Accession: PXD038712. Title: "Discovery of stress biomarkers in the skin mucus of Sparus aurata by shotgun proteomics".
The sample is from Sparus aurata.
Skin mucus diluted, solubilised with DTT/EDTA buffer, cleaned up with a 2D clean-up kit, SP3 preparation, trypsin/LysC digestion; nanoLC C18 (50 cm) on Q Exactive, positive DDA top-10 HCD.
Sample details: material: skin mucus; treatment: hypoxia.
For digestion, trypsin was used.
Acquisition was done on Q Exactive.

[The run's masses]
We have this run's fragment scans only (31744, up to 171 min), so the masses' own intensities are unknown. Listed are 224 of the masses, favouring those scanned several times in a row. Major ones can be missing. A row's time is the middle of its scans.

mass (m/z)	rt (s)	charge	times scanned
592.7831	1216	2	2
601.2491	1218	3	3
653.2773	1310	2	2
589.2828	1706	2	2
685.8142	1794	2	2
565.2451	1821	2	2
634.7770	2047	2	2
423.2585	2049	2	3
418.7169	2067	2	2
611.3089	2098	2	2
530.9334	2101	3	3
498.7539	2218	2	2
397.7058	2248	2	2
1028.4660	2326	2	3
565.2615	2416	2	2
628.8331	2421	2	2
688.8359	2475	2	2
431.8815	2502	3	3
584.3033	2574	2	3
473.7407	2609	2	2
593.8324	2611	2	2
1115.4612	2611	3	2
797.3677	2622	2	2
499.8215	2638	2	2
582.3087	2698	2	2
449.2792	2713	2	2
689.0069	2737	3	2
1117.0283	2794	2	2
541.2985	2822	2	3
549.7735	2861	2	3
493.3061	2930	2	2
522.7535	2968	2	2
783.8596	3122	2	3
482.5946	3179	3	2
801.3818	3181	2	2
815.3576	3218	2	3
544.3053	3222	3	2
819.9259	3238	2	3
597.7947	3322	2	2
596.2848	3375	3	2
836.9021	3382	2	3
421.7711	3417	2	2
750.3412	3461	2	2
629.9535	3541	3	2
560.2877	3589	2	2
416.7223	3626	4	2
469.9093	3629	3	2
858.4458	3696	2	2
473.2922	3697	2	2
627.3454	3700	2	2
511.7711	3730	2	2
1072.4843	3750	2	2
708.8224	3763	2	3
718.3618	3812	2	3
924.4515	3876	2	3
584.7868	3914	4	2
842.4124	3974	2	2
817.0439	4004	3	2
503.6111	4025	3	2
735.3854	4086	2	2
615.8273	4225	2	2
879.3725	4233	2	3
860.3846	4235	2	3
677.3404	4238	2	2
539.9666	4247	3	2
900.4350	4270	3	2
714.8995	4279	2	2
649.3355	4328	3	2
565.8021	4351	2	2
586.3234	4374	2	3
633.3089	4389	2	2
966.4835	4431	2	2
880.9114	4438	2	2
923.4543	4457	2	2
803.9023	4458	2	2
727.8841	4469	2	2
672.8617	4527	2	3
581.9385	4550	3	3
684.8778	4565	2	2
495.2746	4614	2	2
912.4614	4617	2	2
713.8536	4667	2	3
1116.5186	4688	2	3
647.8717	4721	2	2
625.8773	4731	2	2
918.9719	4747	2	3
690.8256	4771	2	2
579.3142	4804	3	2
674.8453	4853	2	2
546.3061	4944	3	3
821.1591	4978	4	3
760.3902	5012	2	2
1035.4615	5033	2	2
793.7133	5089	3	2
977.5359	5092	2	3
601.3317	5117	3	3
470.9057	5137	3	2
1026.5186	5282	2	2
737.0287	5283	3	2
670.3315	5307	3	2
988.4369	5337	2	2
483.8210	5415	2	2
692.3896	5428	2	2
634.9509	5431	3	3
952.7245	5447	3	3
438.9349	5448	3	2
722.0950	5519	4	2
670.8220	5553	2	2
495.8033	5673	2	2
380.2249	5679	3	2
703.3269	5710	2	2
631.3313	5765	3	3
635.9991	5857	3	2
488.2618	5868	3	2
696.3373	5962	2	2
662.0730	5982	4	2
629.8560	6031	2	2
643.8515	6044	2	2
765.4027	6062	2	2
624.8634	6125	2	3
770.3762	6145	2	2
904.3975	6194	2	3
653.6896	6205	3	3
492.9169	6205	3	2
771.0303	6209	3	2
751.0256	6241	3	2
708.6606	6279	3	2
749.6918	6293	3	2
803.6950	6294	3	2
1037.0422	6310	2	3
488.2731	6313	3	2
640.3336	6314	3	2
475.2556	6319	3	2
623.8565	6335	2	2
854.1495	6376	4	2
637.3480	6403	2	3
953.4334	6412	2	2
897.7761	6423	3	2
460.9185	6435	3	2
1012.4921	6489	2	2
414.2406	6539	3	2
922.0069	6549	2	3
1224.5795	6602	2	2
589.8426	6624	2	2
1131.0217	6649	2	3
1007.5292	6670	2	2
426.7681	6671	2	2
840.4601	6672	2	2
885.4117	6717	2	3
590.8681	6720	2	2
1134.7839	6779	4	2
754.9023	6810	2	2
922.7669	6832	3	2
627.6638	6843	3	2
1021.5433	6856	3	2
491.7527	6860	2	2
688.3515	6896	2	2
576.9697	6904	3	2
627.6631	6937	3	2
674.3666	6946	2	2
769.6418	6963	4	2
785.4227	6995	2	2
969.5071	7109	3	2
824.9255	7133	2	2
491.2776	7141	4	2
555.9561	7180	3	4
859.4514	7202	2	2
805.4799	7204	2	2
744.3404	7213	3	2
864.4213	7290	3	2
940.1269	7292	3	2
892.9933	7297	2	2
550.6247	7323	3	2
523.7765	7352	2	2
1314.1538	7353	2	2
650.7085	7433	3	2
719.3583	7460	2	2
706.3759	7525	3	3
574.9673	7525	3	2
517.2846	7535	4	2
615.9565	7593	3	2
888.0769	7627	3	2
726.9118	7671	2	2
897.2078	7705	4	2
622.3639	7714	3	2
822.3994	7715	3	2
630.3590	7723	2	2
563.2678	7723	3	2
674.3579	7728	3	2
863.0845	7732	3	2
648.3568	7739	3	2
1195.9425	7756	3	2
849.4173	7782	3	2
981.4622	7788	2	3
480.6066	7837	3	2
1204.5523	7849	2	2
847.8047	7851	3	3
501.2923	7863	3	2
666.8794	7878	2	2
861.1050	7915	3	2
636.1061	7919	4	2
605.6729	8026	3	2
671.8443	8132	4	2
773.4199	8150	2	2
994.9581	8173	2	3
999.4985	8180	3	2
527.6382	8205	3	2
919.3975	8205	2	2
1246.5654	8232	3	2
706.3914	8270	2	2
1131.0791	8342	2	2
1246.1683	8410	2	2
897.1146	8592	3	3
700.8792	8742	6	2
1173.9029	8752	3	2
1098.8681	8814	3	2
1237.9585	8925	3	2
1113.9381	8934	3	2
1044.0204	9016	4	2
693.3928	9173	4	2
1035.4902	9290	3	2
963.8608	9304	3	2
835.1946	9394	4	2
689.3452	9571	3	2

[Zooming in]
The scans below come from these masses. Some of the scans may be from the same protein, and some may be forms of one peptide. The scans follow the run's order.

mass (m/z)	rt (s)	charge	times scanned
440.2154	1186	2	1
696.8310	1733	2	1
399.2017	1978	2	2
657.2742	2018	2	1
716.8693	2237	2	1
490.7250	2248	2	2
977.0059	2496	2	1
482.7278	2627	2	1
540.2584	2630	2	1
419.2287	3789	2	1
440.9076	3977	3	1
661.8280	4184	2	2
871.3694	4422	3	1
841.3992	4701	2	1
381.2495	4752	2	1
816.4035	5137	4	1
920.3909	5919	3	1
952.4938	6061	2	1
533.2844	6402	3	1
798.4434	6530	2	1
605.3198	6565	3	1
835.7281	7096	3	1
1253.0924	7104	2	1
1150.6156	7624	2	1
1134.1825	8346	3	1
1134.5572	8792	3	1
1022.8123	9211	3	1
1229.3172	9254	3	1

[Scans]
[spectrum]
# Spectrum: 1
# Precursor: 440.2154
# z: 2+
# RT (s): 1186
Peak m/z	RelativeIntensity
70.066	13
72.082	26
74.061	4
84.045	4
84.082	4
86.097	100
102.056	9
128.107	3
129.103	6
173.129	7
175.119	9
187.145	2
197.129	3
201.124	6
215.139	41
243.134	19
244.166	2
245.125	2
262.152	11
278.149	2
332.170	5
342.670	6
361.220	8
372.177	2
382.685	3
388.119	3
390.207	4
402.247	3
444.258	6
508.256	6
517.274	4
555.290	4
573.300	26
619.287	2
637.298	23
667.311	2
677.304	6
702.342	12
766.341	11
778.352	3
Interpreted peaks:
| m/z | ion |
|---|---|
| 175.119 | y1 +R |
| 262.152 | y2 +S |
| 361.220 | y3 +V |
| 508.256 | y4 +M[Oxidation] |
| 637.298 | y5 +E |
| 766.341 | y6 +E |
| 243.134 | b2 +LE |
| 372.177 | b3 +E |
| 245.125 | y2-NH3 |
| 444.258 | y4-CH4SO |
| 573.300 | y5-CH4SO |
| 619.287 | y5-H2O |
| 702.342 | y6-CH4SO |
| 215.139 | a2 |
| 72.082 | imm(V) |
| 84.045 | imm(E-H2O) |
| 86.097 | imm(L/I) |
| 102.056 | imm(E) |
Peptide: LEEM[Oxidation]VSR
Estimated probability: 0.99

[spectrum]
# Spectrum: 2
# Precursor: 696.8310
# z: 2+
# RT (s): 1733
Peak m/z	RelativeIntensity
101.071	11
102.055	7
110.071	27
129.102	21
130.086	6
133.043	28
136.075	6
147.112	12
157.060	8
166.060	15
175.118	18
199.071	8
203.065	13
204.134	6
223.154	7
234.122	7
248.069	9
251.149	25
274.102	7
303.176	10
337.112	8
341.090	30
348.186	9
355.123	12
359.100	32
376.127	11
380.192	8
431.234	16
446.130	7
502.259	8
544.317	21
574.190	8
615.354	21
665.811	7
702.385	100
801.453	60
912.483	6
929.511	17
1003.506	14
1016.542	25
Interpreted peaks:
| m/z | ion |
|---|---|
| 175.118 | y1 +R |
| 303.176 | y2 +Q |
| 431.234 | y3 +Q |
| 544.317 | y4 +L |
| 615.354 | y5 +A |
| 702.385 | y6 +S |
| 801.453 | y7 +V |
| 929.511 | y8 +Q |
| 1016.542 | y9 +S |
| 912.483 | y8-NH3 |
| 199.071 | b2-H2O |
| 359.100 | b3-H2O |
| 446.130 | b4-H2O |
| 574.190 | b5-H2O |
| 102.055 | a1 |
| 248.069 | SC[Carbamidomethyl] internal |
| 376.127 | C[Carbamidomethyl]SQ internal |
| 101.071 | imm(Q) |
| 133.043 | imm(C(cam)) |
Peptide: ESC[Carbamidomethyl]SQVSALQQR
Estimated probability: 0.99

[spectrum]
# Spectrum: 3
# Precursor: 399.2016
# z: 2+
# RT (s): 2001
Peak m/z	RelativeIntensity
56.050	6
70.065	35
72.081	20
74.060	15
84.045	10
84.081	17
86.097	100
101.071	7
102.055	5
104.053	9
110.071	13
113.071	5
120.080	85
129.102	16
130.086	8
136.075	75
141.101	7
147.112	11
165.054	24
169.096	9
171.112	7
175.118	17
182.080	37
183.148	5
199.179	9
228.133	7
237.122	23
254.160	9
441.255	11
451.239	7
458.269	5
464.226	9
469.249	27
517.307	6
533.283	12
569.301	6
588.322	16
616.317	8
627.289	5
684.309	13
Interpreted peaks:
| m/z | ion |
|---|---|
| 175.118 | y1 +R |
| 464.226 | y4 +SMA |
| 627.289 | y5 +Y |
| 684.309 | y6 +G |
| 171.112 | b2 +LG |
| 86.097 | imm(L/I) |
| 104.053 | imm(M) |
| 136.075 | imm(Y) |
Peptide: LGYSMAR
Estimated probability: 0.98

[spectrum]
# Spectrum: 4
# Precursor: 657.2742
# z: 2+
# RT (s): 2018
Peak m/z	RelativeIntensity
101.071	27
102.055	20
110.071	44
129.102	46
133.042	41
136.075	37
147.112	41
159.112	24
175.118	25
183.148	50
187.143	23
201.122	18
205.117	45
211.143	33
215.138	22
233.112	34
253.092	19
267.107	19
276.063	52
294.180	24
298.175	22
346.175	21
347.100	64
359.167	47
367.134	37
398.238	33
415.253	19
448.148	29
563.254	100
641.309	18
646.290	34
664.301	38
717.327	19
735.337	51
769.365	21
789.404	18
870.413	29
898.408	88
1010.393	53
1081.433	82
Interpreted peaks:
| m/z | ion |
|---|---|
| 233.112 | y2 +VD |
| 253.092 | b2 +HD |
| 367.134 | b3 +N |
| 563.254 | b5 +PV |
| 664.301 | b6 +T |
| 735.337 | b7 +A |
| 1010.393 | b9 +C[Carbamidomethyl]D |
| 1081.433 | b10 +A |
| 646.290 | b6-H2O |
| 717.327 | b7-H2O |
| 359.167 | b7-H2O²⁺ |
| 298.175 | PVT internal |
| 347.100 | AC[Carbamidomethyl]D internal |
| 448.148 | TAC[Carbamidomethyl]D internal |
| 110.071 | imm(H) |
| 133.042 | imm(C(cam)) |
Peptide: HDNPVTAC[Carbamidomethyl]DAVD
Estimated probability: 0.99

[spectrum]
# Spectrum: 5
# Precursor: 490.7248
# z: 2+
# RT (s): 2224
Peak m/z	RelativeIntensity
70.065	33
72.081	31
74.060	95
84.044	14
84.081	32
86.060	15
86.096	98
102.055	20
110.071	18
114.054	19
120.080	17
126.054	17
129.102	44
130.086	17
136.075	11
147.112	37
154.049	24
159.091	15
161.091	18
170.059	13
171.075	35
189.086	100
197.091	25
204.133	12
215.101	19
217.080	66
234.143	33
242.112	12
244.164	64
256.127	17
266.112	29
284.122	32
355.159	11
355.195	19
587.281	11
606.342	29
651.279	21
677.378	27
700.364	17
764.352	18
Interpreted peaks:
| m/z | ion |
|---|---|
| 147.112 | y1 +K |
| 244.164 | y2 +P |
| 651.279 | y5 +MM[Oxidation]E |
| 217.080 | b2 +SE |
| 129.102 | y1-H2O |
| 130.086 | y1-NH3 |
| 355.195 | y3-H2O |
| 189.086 | a2 |
| 70.065 | imm(P) |
| 84.044 | imm(E-H2O) |
| 84.081 | imm(K-NH3) |
| 86.096 | imm(L/I) |
| 102.055 | imm(E) |
Peptide: SELMM[Oxidation]EPK
Estimated probability: 0.55
Alternative assignments: SELM[Oxidation]MEPK (0.45)

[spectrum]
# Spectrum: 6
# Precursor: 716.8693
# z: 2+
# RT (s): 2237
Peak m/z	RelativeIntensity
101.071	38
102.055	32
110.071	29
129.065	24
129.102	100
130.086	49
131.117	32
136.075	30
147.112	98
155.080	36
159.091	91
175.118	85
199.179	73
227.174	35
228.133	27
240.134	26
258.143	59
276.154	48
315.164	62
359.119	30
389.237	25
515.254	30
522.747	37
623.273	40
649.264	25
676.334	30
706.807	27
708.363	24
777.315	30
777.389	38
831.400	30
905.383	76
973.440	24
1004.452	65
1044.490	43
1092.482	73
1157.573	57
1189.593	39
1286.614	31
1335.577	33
Interpreted peaks:
| m/z | ion |
|---|---|
| 147.112 | y1 +K |
| 276.154 | y2 +E |
| 389.237 | y3 +L |
| 515.254 | b4 |
| 1044.490 | b9 |
| 522.747 | b9²⁺ |
| 1157.573 | b10 +L |
| 1286.614 | b11 +E |
| 129.102 | y1-H2O |
| 130.086 | y1-NH3 |
| 258.143 | y2-H2O |
| 102.055 | imm(E) |
Peptide: RKDDELSEALEK
Estimated probability: 0.90
Looks chimeric with: LSNLVQQQAC[Carbamidomethyl]DR (2+), giving y1 175.118, b3 315.164, y5 649.264, y7 905.383, y8 1004.452

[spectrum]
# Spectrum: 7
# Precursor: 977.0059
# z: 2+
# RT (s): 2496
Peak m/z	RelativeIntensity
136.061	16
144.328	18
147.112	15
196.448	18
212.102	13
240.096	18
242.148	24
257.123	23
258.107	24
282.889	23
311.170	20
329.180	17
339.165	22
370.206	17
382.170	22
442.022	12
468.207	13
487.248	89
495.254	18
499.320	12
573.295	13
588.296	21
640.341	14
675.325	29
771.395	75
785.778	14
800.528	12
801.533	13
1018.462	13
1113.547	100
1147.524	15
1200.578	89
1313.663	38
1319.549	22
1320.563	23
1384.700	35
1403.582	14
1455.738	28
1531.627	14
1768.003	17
Interpreted peaks:
| m/z | ion |
|---|---|
| 147.112 | y1 +K |
| 573.295 | y6 |
| 771.395 | y8 +PT |
| 1113.547 | y12 |
| 1200.578 | y13 +S |
| 1313.663 | y14 +L |
| 1384.700 | y15 +A |
| 1455.738 | y16 +A |
| 242.148 | b2 +LQ |
| 370.206 | b3 +Q |
| 640.341 | b6 +QAA |
| 212.102 | PN internal |
| 257.123 | QQ internal |
Peptide: LQQQAALSPSSAPTGPNASK
Estimated probability: 0.99

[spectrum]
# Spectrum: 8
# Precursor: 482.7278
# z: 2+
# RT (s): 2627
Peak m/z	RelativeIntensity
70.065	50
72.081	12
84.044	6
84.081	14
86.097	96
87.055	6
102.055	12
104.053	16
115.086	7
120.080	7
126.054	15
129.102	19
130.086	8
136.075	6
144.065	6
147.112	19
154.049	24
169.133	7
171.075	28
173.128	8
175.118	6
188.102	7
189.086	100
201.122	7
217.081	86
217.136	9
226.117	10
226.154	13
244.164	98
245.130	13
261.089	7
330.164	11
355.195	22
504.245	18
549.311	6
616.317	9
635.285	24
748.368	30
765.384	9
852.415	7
Interpreted peaks:
| m/z | ion |
|---|---|
| 147.112 | y1 +K |
| 244.164 | y2 +P |
| 504.245 | y4 +ME |
| 635.285 | y5 +M |
| 748.368 | y6 +L |
| 217.081 | b2 +SE |
| 330.164 | b3 +L |
| 129.102 | y1-H2O |
| 130.086 | y1-NH3 |
| 226.154 | y2-H2O |
| 355.195 | y3-H2O |
| 189.086 | a2 |
| 217.136 | LM-CO internal |
| 245.130 | LM internal |
| 261.089 | ME internal |
| 70.065 | imm(P) |
| 84.044 | imm(E-H2O) |
| 84.081 | imm(K-NH3) |
| 86.097 | imm(L/I) |
| 102.055 | imm(E) |
| 104.053 | imm(M) |
Peptide: SELMMEPK
Estimated probability: 0.99

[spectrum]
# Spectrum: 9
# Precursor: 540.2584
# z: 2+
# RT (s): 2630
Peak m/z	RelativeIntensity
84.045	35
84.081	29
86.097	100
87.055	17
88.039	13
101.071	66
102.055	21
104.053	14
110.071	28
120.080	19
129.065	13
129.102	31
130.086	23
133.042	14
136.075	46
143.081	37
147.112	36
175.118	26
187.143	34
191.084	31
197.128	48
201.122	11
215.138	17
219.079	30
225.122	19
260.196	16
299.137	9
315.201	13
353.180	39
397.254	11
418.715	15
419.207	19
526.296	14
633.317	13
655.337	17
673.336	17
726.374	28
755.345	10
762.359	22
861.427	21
Interpreted peaks:
| m/z | ion |
|---|---|
| 175.118 | y1 +R |
| 633.317 | y5 |
| 762.359 | y6 +E |
| 861.427 | y7 +V |
| 219.079 | b2 +SM |
| 191.084 | a2 |
| 84.045 | imm(E-H2O) |
| 86.097 | imm(L/I) |
| 88.039 | imm(D) |
| 102.055 | imm(E) |
| 104.053 | imm(M) |
Peptide: SMVEDEITR
Estimated probability: 0.90

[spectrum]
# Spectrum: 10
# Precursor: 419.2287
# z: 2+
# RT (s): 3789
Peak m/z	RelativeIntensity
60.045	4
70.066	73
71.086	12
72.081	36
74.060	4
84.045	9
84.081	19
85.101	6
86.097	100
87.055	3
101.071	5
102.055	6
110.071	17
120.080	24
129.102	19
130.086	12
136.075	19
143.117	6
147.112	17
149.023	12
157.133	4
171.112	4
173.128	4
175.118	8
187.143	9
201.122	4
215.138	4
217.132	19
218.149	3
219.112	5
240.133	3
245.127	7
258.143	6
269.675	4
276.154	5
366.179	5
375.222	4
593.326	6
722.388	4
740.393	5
Interpreted peaks:
| m/z | ion |
|---|---|
| 147.112 | y1 +K |
| 276.154 | y2 +E |
| 375.222 | y3 +V |
| 593.326 | y5 +FA |
| 740.393 | y6 +F |
| 245.127 | b2 +PF |
| 129.102 | y1-H2O |
| 130.086 | y1-NH3 |
| 258.143 | y2-H2O |
| 722.388 | y6-H2O |
| 217.132 | a2 |
| 143.117 | AV-CO internal |
| 171.112 | AV internal |
| 219.112 | FA internal |
| 366.179 | FFA internal |
| 70.066 | imm(P) |
| 72.081 | imm(V) |
| 84.045 | imm(E-H2O) |
| 84.081 | imm(K-NH3) |
| 102.055 | imm(E) |
| 120.080 | imm(F) |
Peptide: PFFAVEK
Estimated probability: 0.99

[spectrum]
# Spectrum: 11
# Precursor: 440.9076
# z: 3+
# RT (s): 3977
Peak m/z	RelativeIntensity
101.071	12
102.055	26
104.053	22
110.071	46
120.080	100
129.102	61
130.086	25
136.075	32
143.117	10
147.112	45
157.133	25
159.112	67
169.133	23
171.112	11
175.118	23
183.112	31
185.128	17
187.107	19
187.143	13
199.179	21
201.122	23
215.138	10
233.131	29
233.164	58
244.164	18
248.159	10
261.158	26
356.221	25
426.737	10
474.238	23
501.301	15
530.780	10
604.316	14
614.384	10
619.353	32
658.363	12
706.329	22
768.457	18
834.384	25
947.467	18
Interpreted peaks:
| m/z | ion |
|---|---|
| 147.112 | y1 +K |
| 706.329 | y6 |
| 834.384 | y7 +Q |
| 947.467 | y8 +L |
| 474.238 | y8²⁺ |
| 530.780 | y9²⁺ +I |
| 604.316 | y10²⁺ +F |
| 261.158 | b2 +IF |
| 129.102 | y1-H2O |
| 130.086 | y1-NH3 |
| 233.164 | a2 |
| 101.071 | imm(Q) |
| 120.080 | imm(F) |
Peptide: IFILQAC[Carbamidomethyl]RGDK
Estimated probability: 0.99

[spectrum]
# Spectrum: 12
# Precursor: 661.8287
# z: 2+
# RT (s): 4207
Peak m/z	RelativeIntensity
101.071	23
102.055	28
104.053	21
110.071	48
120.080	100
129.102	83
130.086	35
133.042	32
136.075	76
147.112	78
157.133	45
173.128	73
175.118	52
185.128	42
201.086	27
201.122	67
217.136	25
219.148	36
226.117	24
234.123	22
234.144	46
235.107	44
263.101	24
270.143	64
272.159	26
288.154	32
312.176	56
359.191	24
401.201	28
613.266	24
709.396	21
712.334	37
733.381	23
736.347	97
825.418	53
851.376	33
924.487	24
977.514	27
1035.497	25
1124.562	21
Interpreted peaks:
| m/z | ion |
|---|---|
| 147.112 | y1 +K |
| 736.347 | y6 |
| 851.376 | y7 +D |
| 1035.497 | y9 +AL |
| 288.154 | b3 +SSL |
| 359.191 | b4 +A |
| 129.102 | y1-H2O |
| 130.086 | y1-NH3 |
| 270.143 | b3-H2O |
| 272.159 | SLA internal |
| 102.055 | imm(E) |
| 136.075 | imm(Y) |
Peptide: SSLALDPAEEYK
Estimated probability: 0.90

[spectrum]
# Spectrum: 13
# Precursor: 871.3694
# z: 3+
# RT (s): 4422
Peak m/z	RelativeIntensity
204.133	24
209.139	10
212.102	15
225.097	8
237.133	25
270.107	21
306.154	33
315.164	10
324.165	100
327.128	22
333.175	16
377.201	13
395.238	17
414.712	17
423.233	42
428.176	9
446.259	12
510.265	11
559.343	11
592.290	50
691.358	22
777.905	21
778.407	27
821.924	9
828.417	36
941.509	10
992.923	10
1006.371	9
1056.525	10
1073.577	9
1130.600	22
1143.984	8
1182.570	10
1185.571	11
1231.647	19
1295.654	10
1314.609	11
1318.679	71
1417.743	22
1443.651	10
Interpreted peaks:
| m/z | ion |
|---|---|
| 377.201 | y3 +TEK |
| 592.290 | y5 +SQ |
| 691.358 | y6 +V |
| 828.417 | y7 +H |
| 414.712 | y7²⁺ |
| 1056.525 | y9 +DI |
| 1185.571 | y10 +E |
| 1314.609 | y11 +E |
| 1443.651 | y12 +E |
| 212.102 | b3 +GPG |
| 327.128 | b4 +D |
| 428.176 | b5 +T |
| 1006.371 | b10 |
| 270.107 | PGD internal |
| 315.164 | VSQ internal |
Peptide: GPGDTSNFDDYEEEDIHVSQTEK
Estimated probability: 0.99
Looks chimeric with: VSHVSTGGGASLELLEGK (2+), giving y2 204.133, b3 324.165, y3 333.175, b4 423.233, y4 446.259, b5 510.265, y5 559.343, y11 1073.577, y12 1130.600, b13 1182.570, y13 1231.647, b14 1295.654, y14 1318.679, y15 1417.743

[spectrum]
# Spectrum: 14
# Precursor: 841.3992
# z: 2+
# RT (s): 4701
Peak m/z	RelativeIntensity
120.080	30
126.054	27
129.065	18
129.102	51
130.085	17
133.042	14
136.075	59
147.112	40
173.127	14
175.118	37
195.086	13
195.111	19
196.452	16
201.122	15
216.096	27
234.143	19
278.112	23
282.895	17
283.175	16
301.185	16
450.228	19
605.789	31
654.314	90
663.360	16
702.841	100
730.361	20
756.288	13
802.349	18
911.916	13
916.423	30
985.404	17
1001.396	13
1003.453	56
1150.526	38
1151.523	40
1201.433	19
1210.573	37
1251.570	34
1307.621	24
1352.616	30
Interpreted peaks:
| m/z | ion |
|---|---|
| 147.112 | y1 +K |
| 234.143 | y2 +S |
| 1210.573 | y12 |
| 605.789 | y12²⁺ |
| 1307.621 | y13 +P |
| 654.314 | y13²⁺ |
| 702.841 | y14²⁺ +P |
| 278.112 | b2 +YN |
| 129.102 | y1-H2O |
| 130.085 | y1-NH3 |
| 216.096 | GSA internal |
| 136.075 | imm(Y) |
Peptide: YNPPPGSADLYMAASK
Estimated probability: 0.90

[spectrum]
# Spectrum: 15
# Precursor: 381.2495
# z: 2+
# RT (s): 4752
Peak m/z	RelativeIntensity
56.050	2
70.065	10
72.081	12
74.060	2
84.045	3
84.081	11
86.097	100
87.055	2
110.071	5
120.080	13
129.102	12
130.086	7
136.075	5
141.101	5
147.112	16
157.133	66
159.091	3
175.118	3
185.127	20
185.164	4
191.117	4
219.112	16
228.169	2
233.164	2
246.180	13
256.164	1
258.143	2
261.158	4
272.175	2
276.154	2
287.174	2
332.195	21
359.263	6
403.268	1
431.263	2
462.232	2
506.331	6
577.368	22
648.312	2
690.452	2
Interpreted peaks:
| m/z | ion |
|---|---|
| 147.112 | y1 +K |
| 246.180 | y2 +V |
| 359.263 | y3 +L |
| 506.331 | y4 +F |
| 577.368 | y5 +A |
| 690.452 | y6 +L |
| 185.127 | b2 +AL |
| 256.164 | b3 +A |
| 129.102 | y1-H2O |
| 130.086 | y1-NH3 |
| 157.133 | a2 |
| 228.169 | a3 |
| 191.117 | AF-CO internal |
| 219.112 | AF internal |
| 233.164 | FL-CO internal |
| 261.158 | FL internal |
| 332.195 | LAF internal |
| 431.263 | AFLV internal |
| 72.081 | imm(V) |
| 84.081 | imm(K-NH3) |
| 86.097 | imm(L/I) |
| 120.080 | imm(F) |
Peptide: ALAFLVK
Estimated probability: 0.99

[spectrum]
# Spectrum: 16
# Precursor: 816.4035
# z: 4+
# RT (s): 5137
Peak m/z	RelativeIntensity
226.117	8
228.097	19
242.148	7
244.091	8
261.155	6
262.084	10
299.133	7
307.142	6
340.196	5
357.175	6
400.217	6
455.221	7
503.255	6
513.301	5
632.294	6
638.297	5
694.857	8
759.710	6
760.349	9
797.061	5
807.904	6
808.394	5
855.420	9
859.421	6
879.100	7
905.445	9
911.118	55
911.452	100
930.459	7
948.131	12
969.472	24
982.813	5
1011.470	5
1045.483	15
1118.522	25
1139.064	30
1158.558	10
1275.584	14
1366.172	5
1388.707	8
Interpreted peaks:
| m/z | ion |
|---|---|
| 969.472 | y17²⁺ |
| 1139.064 | y20²⁺ +PNK |
| 759.710 | y20³⁺ |
| 1366.172 | y25²⁺ |
| 911.118 | y25³⁺ |
| 982.813 | y27³⁺ +SQ |
| 228.097 | b3-H2O |
| 299.133 | b4-H2O |
| 760.349 | b16-NH3²⁺ |
| 226.117 | PAG internal |
| 340.196 | PNK internal |
| 455.221 | PAGTQ internal |
| 503.255 | KPNY internal |
| 911.452 | y25³⁺ iso1 |
Peptide: ASSASQPAGTQPNKPNYNLNFSSVIGGREDR
Estimated probability: 0.60

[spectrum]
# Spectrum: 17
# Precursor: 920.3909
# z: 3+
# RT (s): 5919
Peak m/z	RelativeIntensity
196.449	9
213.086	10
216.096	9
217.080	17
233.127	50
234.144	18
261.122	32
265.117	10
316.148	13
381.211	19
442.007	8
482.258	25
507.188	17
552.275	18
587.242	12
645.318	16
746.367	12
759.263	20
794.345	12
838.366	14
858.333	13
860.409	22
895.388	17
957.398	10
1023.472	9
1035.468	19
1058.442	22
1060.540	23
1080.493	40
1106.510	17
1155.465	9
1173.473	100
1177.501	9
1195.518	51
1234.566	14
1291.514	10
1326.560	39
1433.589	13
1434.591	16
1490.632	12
Interpreted peaks: none made
Peptide: no peptide assigned

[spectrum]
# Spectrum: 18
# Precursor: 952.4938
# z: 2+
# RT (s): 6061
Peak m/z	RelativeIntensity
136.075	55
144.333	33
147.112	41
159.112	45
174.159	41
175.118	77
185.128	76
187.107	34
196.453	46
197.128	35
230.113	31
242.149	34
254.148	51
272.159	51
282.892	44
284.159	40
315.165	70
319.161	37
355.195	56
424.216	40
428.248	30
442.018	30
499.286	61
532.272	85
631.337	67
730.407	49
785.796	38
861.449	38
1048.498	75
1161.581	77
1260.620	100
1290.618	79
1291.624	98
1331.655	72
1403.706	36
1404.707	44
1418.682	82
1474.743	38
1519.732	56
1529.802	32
Interpreted peaks:
| m/z | ion |
|---|---|
| 147.112 | y1 +K |
| 319.161 | y3 +GD |
| 532.272 | y5 +NV |
| 631.337 | y6 +V |
| 730.407 | y7 +V |
| 861.449 | y8 +M |
| 1260.620 | y12 |
| 1331.655 | y13 +A |
| 1418.682 | y14 +S |
| 1519.732 | y15 +T |
| 185.128 | b2 +IA |
| 272.159 | b3 +S |
| 254.148 | b3-H2O |
Peptide: IASLTSAGNEVMVVNVGDK
Estimated probability: 0.99

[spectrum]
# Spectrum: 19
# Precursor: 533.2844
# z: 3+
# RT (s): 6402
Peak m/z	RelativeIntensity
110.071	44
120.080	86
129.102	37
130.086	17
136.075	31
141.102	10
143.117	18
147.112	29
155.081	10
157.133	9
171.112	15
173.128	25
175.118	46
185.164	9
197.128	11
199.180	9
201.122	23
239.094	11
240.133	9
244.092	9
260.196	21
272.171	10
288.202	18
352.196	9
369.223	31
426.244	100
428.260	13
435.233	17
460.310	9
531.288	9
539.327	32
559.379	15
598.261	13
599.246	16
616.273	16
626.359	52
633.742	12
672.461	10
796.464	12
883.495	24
Interpreted peaks:
| m/z | ion |
|---|---|
| 175.118 | y1 +R |
| 272.171 | y2 +P |
| 369.223 | y3 +P |
| 426.244 | y4 +G |
| 539.327 | y5 +L |
| 626.359 | y6 +S |
| 796.464 | y8 +GL |
| 883.495 | y9 +S |
| 616.273 | b5 |
| 352.196 | y3-NH3 |
| 598.261 | b5-H2O |
| 599.246 | b5-NH3 |
| 143.117 | GL-CO internal |
| 155.081 | GP internal |
| 171.112 | GL internal |
| 173.128 | LS-CO internal |
| 201.122 | LS internal |
| 244.092 | NE internal |
Peptide: QLMNEVSGLSLGPPR
Estimated probability: 0.99

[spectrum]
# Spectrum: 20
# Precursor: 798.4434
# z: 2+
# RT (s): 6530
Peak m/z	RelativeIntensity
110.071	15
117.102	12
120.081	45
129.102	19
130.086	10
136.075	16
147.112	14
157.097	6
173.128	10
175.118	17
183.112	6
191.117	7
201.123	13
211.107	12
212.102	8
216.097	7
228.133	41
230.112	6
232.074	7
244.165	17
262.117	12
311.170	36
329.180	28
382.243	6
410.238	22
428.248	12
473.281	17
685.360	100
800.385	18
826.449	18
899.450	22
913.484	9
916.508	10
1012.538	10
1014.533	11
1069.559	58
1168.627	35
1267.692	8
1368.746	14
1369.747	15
Interpreted peaks:
| m/z | ion |
|---|---|
| 175.118 | y1 +R |
| 473.281 | y4 +QLG |
| 685.360 | y6 +PD |
| 800.385 | y7 +D |
| 899.450 | y8 +V |
| 1012.538 | y9 +L |
| 1069.559 | y10 +G |
| 1168.627 | y11 +V |
| 1267.692 | y12 +V |
| 1368.746 | y13 +T |
| 228.133 | b2 +VQ |
| 329.180 | b3 +T |
| 428.248 | b4 +V |
| 211.107 | b2-NH3 |
| 311.170 | b3-H2O |
| 410.238 | b4-H2O |
| 129.102 | VG-CO internal |
| 157.097 | VG internal |
| 173.128 | TV-CO internal |
| 183.112 | TV-H2O internal |
| 201.123 | TV internal |
| 212.102 | QT-H2O internal |
| 230.112 | QT internal |
| 1369.747 | y13 iso1 |
Peptide: VQTVVGLVDPDQLGR
Estimated probability: 0.99

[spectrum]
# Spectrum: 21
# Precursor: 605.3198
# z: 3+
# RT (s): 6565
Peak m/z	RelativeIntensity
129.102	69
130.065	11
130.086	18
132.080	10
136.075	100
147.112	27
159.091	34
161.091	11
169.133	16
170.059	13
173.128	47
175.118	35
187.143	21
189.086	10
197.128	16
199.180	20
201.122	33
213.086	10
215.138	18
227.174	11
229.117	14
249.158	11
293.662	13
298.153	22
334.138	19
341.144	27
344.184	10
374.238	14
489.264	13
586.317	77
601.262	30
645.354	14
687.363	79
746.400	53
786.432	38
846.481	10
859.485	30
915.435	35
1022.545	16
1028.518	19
Interpreted peaks:
| m/z | ion |
|---|---|
| 147.112 | y1 +K |
| 374.238 | y3 +QV |
| 489.264 | y4 +D |
| 586.317 | y5 +P |
| 293.662 | y5²⁺ |
| 687.363 | y6 +T |
| 344.184 | y6²⁺ |
| 786.432 | y7 +V |
| 915.435 | b8 |
| 1028.518 | b9 +L |
| 129.102 | y1-H2O |
| 130.086 | y1-NH3 |
| 298.153 | b2-NH3 |
| 341.144 | PDQ internal |
| 601.262 | PVSMAD internal |
| 159.091 | imm(W) |
Peptide: WKPVSMADLVTPDQVK
Estimated probability: 0.90

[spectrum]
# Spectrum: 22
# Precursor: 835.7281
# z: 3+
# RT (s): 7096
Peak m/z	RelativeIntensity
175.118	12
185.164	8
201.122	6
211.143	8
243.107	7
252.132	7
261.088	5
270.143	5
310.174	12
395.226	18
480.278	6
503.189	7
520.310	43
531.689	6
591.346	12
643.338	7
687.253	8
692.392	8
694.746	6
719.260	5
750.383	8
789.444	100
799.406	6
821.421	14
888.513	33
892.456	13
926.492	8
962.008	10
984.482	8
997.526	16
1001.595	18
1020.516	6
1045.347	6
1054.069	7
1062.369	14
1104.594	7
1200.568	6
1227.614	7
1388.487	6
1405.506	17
Interpreted peaks:
| m/z | ion |
|---|---|
| 310.174 | y2 +YK |
| 520.310 | y4 +PL |
| 591.346 | y5 +A |
| 692.392 | y6 +T |
| 789.444 | y7 +P |
| 395.226 | y7²⁺ |
| 888.513 | y8 +V |
| 1001.595 | y9 +I |
| 261.088 | b2 +ME |
| 503.189 | b4 +NQ |
| 719.260 | b6 +SE |
| 1062.369 | b9 +NND |
| 1405.506 | b12 +IDD |
| 1045.347 | b9-NH3 |
| 1388.487 | b12-NH3 |
| 211.143 | PL internal |
| 243.107 | NQ internal |
| 252.132 | PTA-H2O internal |
| 270.143 | PTA internal |
| 480.278 | PTAPL internal |
| 643.338 | PTAPLY internal |
Peptide: MENQSENNDIDDVIVPTAPLYK
Estimated probability: 0.99
Looks chimeric with: IRDWVEANLEEQQAASNQFVR (3+), giving y1 175.118, y6 750.383, b6 799.406, y7 821.421, y8 892.456, b8 984.482, y9 1020.516

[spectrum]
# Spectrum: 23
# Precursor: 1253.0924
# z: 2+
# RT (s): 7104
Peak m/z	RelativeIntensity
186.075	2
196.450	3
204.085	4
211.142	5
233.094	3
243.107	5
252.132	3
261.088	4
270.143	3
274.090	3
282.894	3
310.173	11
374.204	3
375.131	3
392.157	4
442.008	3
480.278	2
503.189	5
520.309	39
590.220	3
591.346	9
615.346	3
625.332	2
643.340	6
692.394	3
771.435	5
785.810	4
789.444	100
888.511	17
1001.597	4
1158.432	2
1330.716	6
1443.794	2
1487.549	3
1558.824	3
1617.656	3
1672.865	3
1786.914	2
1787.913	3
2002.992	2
The same neutral mass as scan 22, at another charge and at about the same time. The peaks in common include that scan's b4, y2, y4, y5, y6, y7, y8 and y9.
Interpreted peaks:
| m/z | ion |
|---|---|
| 310.173 | y2 +YK |
| 520.309 | y4 +PL |
| 591.346 | y5 +A |
| 692.394 | y6 +T |
| 789.444 | y7 +P |
| 888.511 | y8 +V |
| 1001.597 | y9 +I |
| 1330.716 | y12 +DDV |
| 1443.794 | y13 +I |
| 1558.824 | y14 +D |
| 1672.865 | y15 +N |
| 1786.914 | y16 +N |
| 2002.992 | y18 +SE |
| 261.088 | b2 +ME |
| 375.131 | b3 +N |
| 503.189 | b4 +Q |
| 590.220 | b5 +S |
| 1617.656 | b14 |
| 771.435 | y7-H2O |
| 1158.432 | b10-NH3 |
| 1487.549 | b13-NH3 |
| 233.094 | a2 |
| 211.142 | PL internal |
| 243.107 | NQ internal |
| 252.132 | PTA-H2O internal |
| 270.143 | PTA internal |
| 374.204 | PLY internal |
| 480.278 | PTAPL internal |
| 643.340 | PTAPLY internal |
| 1787.913 | y16 iso1 |
Peptide: MENQSENNDIDDVIVPTAPLYK
Estimated probability: 0.99

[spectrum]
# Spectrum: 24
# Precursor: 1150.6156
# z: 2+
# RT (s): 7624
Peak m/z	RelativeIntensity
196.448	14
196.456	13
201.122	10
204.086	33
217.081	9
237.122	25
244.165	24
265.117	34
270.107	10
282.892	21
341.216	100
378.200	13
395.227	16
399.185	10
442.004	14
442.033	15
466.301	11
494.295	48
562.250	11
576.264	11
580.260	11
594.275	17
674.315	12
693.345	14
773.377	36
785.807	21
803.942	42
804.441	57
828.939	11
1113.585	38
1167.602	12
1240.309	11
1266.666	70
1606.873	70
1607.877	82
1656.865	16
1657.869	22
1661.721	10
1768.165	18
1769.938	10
Interpreted peaks:
| m/z | ion |
|---|---|
| 244.165 | y2 +PK |
| 341.216 | y3 +P |
| 1113.585 | y11 |
| 1606.873 | y16 |
| 803.942 | y16²⁺ |
| 265.117 | b2 +TY |
| 378.200 | b3 +I |
| 594.275 | b5 +TD |
| 693.345 | b6 +V |
| 494.295 | y5-NH3 |
| 576.264 | b5-H2O |
| 237.122 | a2 |
| 201.122 | SL internal |
| 217.081 | TD internal |
| 395.227 | PPSL internal |
| 804.441 | y16²⁺ iso1 |
| 1607.877 | y16 iso1 |
Peptide: TYITDVPPSLVPYTSGPAVPPK at M+1
Estimated probability: 0.90

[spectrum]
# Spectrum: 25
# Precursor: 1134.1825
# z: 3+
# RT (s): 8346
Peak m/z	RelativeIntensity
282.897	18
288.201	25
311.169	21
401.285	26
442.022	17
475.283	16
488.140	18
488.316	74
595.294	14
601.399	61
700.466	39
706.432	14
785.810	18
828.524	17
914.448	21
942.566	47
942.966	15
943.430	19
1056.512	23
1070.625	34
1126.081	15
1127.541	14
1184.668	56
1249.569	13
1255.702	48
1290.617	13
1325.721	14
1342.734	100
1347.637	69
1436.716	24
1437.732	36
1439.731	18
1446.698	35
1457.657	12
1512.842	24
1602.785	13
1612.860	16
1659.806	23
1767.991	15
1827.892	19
Interpreted peaks:
| m/z | ion |
|---|---|
| 288.201 | y2 +IR |
| 401.285 | y3 +L |
| 488.316 | y4 +S |
| 601.399 | y5 +L |
| 700.466 | y6 +V |
| 828.524 | y7 +Q |
| 942.566 | y8 +N |
| 1070.625 | y9 +Q |
| 1184.668 | y10 +N |
| 1255.702 | y11 +A |
| 1342.734 | y12 +S |
| 1512.842 | y14 +GL |
| 488.140 | b5-NH3 |
Peptide: SGMDNMGGSYAGANDMTNNGLSANQNQVLSLIR
Estimated probability: 0.90

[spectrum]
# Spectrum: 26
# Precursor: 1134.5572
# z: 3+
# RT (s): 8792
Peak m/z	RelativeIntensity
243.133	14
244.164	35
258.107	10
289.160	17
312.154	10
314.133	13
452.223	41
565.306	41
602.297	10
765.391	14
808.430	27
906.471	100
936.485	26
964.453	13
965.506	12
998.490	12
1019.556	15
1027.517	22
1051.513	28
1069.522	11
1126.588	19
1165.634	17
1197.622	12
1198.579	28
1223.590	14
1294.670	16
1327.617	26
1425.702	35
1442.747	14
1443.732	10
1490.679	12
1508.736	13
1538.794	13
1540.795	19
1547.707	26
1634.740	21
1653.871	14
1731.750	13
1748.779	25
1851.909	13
Interpreted peaks:
| m/z | ion |
|---|---|
| 289.160 | y2 +NR |
| 452.223 | y3 +Y |
| 565.306 | y4 +I |
| 808.430 | y7 +GSV |
| 936.485 | y8 +Q |
| 1051.513 | y9 +D |
| 1198.579 | y10 +F |
| 1327.617 | y11 +E |
| 1490.679 | y12 +Y |
| 1547.707 | y13 +G |
| 1634.740 | y14 +S |
| 1748.779 | y15 +N |
| 1027.517 | b10 |
| 1126.588 | b11 +V |
| 1197.622 | b12 +A |
| 1540.795 | b15 +TEL |
| 1653.871 | b16 +L |
| 1731.750 | y15-NH3 |
| 243.133 | EL internal |
Peptide: KPPNFGDASIVATELLNSGYEFDQGSVIYNR
Estimated probability: 0.99

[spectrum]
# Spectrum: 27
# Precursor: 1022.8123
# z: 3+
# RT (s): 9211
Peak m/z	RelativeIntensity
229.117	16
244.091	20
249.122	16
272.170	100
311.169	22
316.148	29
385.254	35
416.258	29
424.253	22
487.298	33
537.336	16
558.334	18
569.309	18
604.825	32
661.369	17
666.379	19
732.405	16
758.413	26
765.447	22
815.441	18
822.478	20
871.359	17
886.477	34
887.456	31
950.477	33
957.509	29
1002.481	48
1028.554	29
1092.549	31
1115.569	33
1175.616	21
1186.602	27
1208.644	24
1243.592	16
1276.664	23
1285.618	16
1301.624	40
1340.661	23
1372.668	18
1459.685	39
Interpreted peaks:
| m/z | ion |
|---|---|
| 272.170 | y2 +PR |
| 385.254 | y3 +L |
| 732.405 | y6 +TM[Oxidation]V |
| 950.477 | y8 +AM[Oxidation] |
| 1092.549 | y10 +AA |
| 1340.661 | y12 +TF |
| 316.148 | b3 +SLD |
| 815.441 | y7-CH4SO |
| 886.477 | y8-CH4SO |
| 957.509 | y9-CH4SO |
| 1028.554 | y10-CH4SO |
| 1175.616 | y11-CH4SO |
| 1276.664 | y12-CH4SO |
| 1301.624 | y24-H2O²⁺ |
| 871.359 | b9-H2O |
Peptide: SLDMDGNGVVSFEEFVTFAAAM[Oxidation]TM[Oxidation]VLPR
Estimated probability: 0.90

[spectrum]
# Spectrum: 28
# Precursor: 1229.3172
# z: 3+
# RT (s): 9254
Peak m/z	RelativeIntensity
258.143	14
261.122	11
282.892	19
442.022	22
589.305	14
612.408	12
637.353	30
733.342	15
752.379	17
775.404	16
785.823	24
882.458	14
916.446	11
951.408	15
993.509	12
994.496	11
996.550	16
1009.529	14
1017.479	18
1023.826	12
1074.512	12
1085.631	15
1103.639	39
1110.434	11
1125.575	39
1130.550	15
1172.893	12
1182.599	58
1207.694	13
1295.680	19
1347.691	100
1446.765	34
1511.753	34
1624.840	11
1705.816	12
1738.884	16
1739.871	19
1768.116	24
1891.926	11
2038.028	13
Interpreted peaks:
| m/z | ion |
|---|---|
| 637.353 | y5 |
| 752.379 | y6 +D |
| 1125.575 | y9 +PYI |
| 1182.599 | y10 +G |
| 1295.680 | y11 +I |
| 1511.753 | y13 +SE |
| 1624.840 | y14 +L |
| 1738.884 | y15 +N |
| 2038.028 | y18 +GEL |
| 612.408 | b6 |
| 1103.639 | b11 |
| 258.143 | y2-H2O |
| 1085.631 | b11-H2O |
Peptide: KLTGLVAATFTPFTAEGELNLSEIGPYIDFLTEK
Estimated probability: 0.90

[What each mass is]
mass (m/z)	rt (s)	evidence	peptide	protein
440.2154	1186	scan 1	LEEM[Oxidation]VSR	tsg101a
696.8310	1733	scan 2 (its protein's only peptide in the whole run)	ESC[Carbamidomethyl]SQVSALQQR	FMNL1 (rests on one peptide)
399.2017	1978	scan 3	LGYSMAR	LPP
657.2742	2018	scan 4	HDNPVTAC[Carbamidomethyl]DAVD	CASP6
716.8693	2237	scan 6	RKDDELSEALEK	tsg101a
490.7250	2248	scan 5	SELMM[Oxidation]EPK (site uncertain)	EF-hand domain-containing protein (A0A671W847)
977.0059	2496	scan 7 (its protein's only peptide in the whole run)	LQQQAALSPSSAPTGPNASK	GATAD2B (rests on one peptide)
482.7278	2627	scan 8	SELMMEPK	EF-hand domain-containing protein (A0A671W847)
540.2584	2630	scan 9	SMVEDEITR	GAK
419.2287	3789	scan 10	PFFAVEK	LPP
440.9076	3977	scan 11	IFILQAC[Carbamidomethyl]RGDK	CASP6
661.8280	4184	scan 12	SSLALDPAEEYK	CASP6
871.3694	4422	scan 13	GPGDTSNFDDYEEEDIHVSQTEK	a variant or close relative of prkacaa
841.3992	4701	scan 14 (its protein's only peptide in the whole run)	YNPPPGSADLYMAASK	NAA35 (rests on one peptide)
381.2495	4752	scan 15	ALAFLVK	PTER
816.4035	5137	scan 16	ASSASQPAGTQPNKPNYNLNFSSVIGGREDR (uncertain)	GAK, if the peptide is right
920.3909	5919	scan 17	no label	-
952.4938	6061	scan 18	IASLTSAGNEVMVVNVGDK	ATP5F1C
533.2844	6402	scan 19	QLMNEVSGLSLGPPR	npl
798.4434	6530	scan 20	VQTVVGLVDPDQLGR	PTER
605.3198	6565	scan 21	WKPVSMADLVTPDQVK	GAK
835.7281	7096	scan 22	MENQSENNDIDDVIVPTAPLYK	tsg101a
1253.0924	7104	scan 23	MENQSENNDIDDVIVPTAPLYK	tsg101a
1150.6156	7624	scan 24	TYITDVPPSLVPYTSGPAVPPK at M+1	LPP
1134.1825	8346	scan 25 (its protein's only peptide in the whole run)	SGMDNMGGSYAGANDMTNNGLSANQNQVLSLIR	RPA2 (rests on one peptide)
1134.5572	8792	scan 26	KPPNFGDASIVATELLNSGYEFDQGSVIYNR	ATP5F1C
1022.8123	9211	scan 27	SLDMDGNGVVSFEEFVTFAAAM[Oxidation]TM[Oxidation]VLPR	EF-hand domain-containing protein (A0A671W847)
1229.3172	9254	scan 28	KLTGLVAATFTPFTAEGELNLSEIGPYIDFLTEK	npl

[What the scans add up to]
- Scans 1, 6, 22 and 23: 3 peptides of Tumor susceptibility 101a (tsg101a, A0A671Y0A4). These scans cover residues 270-276 and 293-326 of its 390 residues.
- Scans 3, 10 and 24: 3 peptides of LIM domain containing preferred translocation partner in lipoma (LPP, A0A671UR65). These scans cover residues 313-334, 408-414 and 717-723 of its 728 residues.
- Scans 4, 11 and 12: 3 peptides of Caspase-6 (CASP6, A0A671WSW7). These scans cover residues 51-62 and 181-203 of its 313 residues.
- Scans 5, 8 and 27: 2 peptides of EF-hand domain-containing protein (A0A671W847). These scans cover residues 39-46 and 56-83 of its 88 residues.
- Scans 9 and 21: 2 peptides of Cyclin-G-associated kinase (GAK, A0A671WF67). These scans cover residues 211-219 and 1245-1260 of its 1307 residues. Scan 16 may belong here too.
- Scans 15 and 20: 2 peptides of N-acetyltaurine hydrolase (PTER, A0A671VWX0). These scans cover residues 8-22 and 280-286 of its 349 residues.
- Scans 18 and 26: 2 peptides of ATP synthase subunit gamma (ATP5F1C, A0A671XV82). These scans cover residues 114-132 and 155-185 of its 294 residues.
- Scans 19 and 28: 2 peptides of N-acetylneuraminate lyase (npl, A0A671X4G8). These scans cover residues 11-44 and 271-285 of its 310 residues.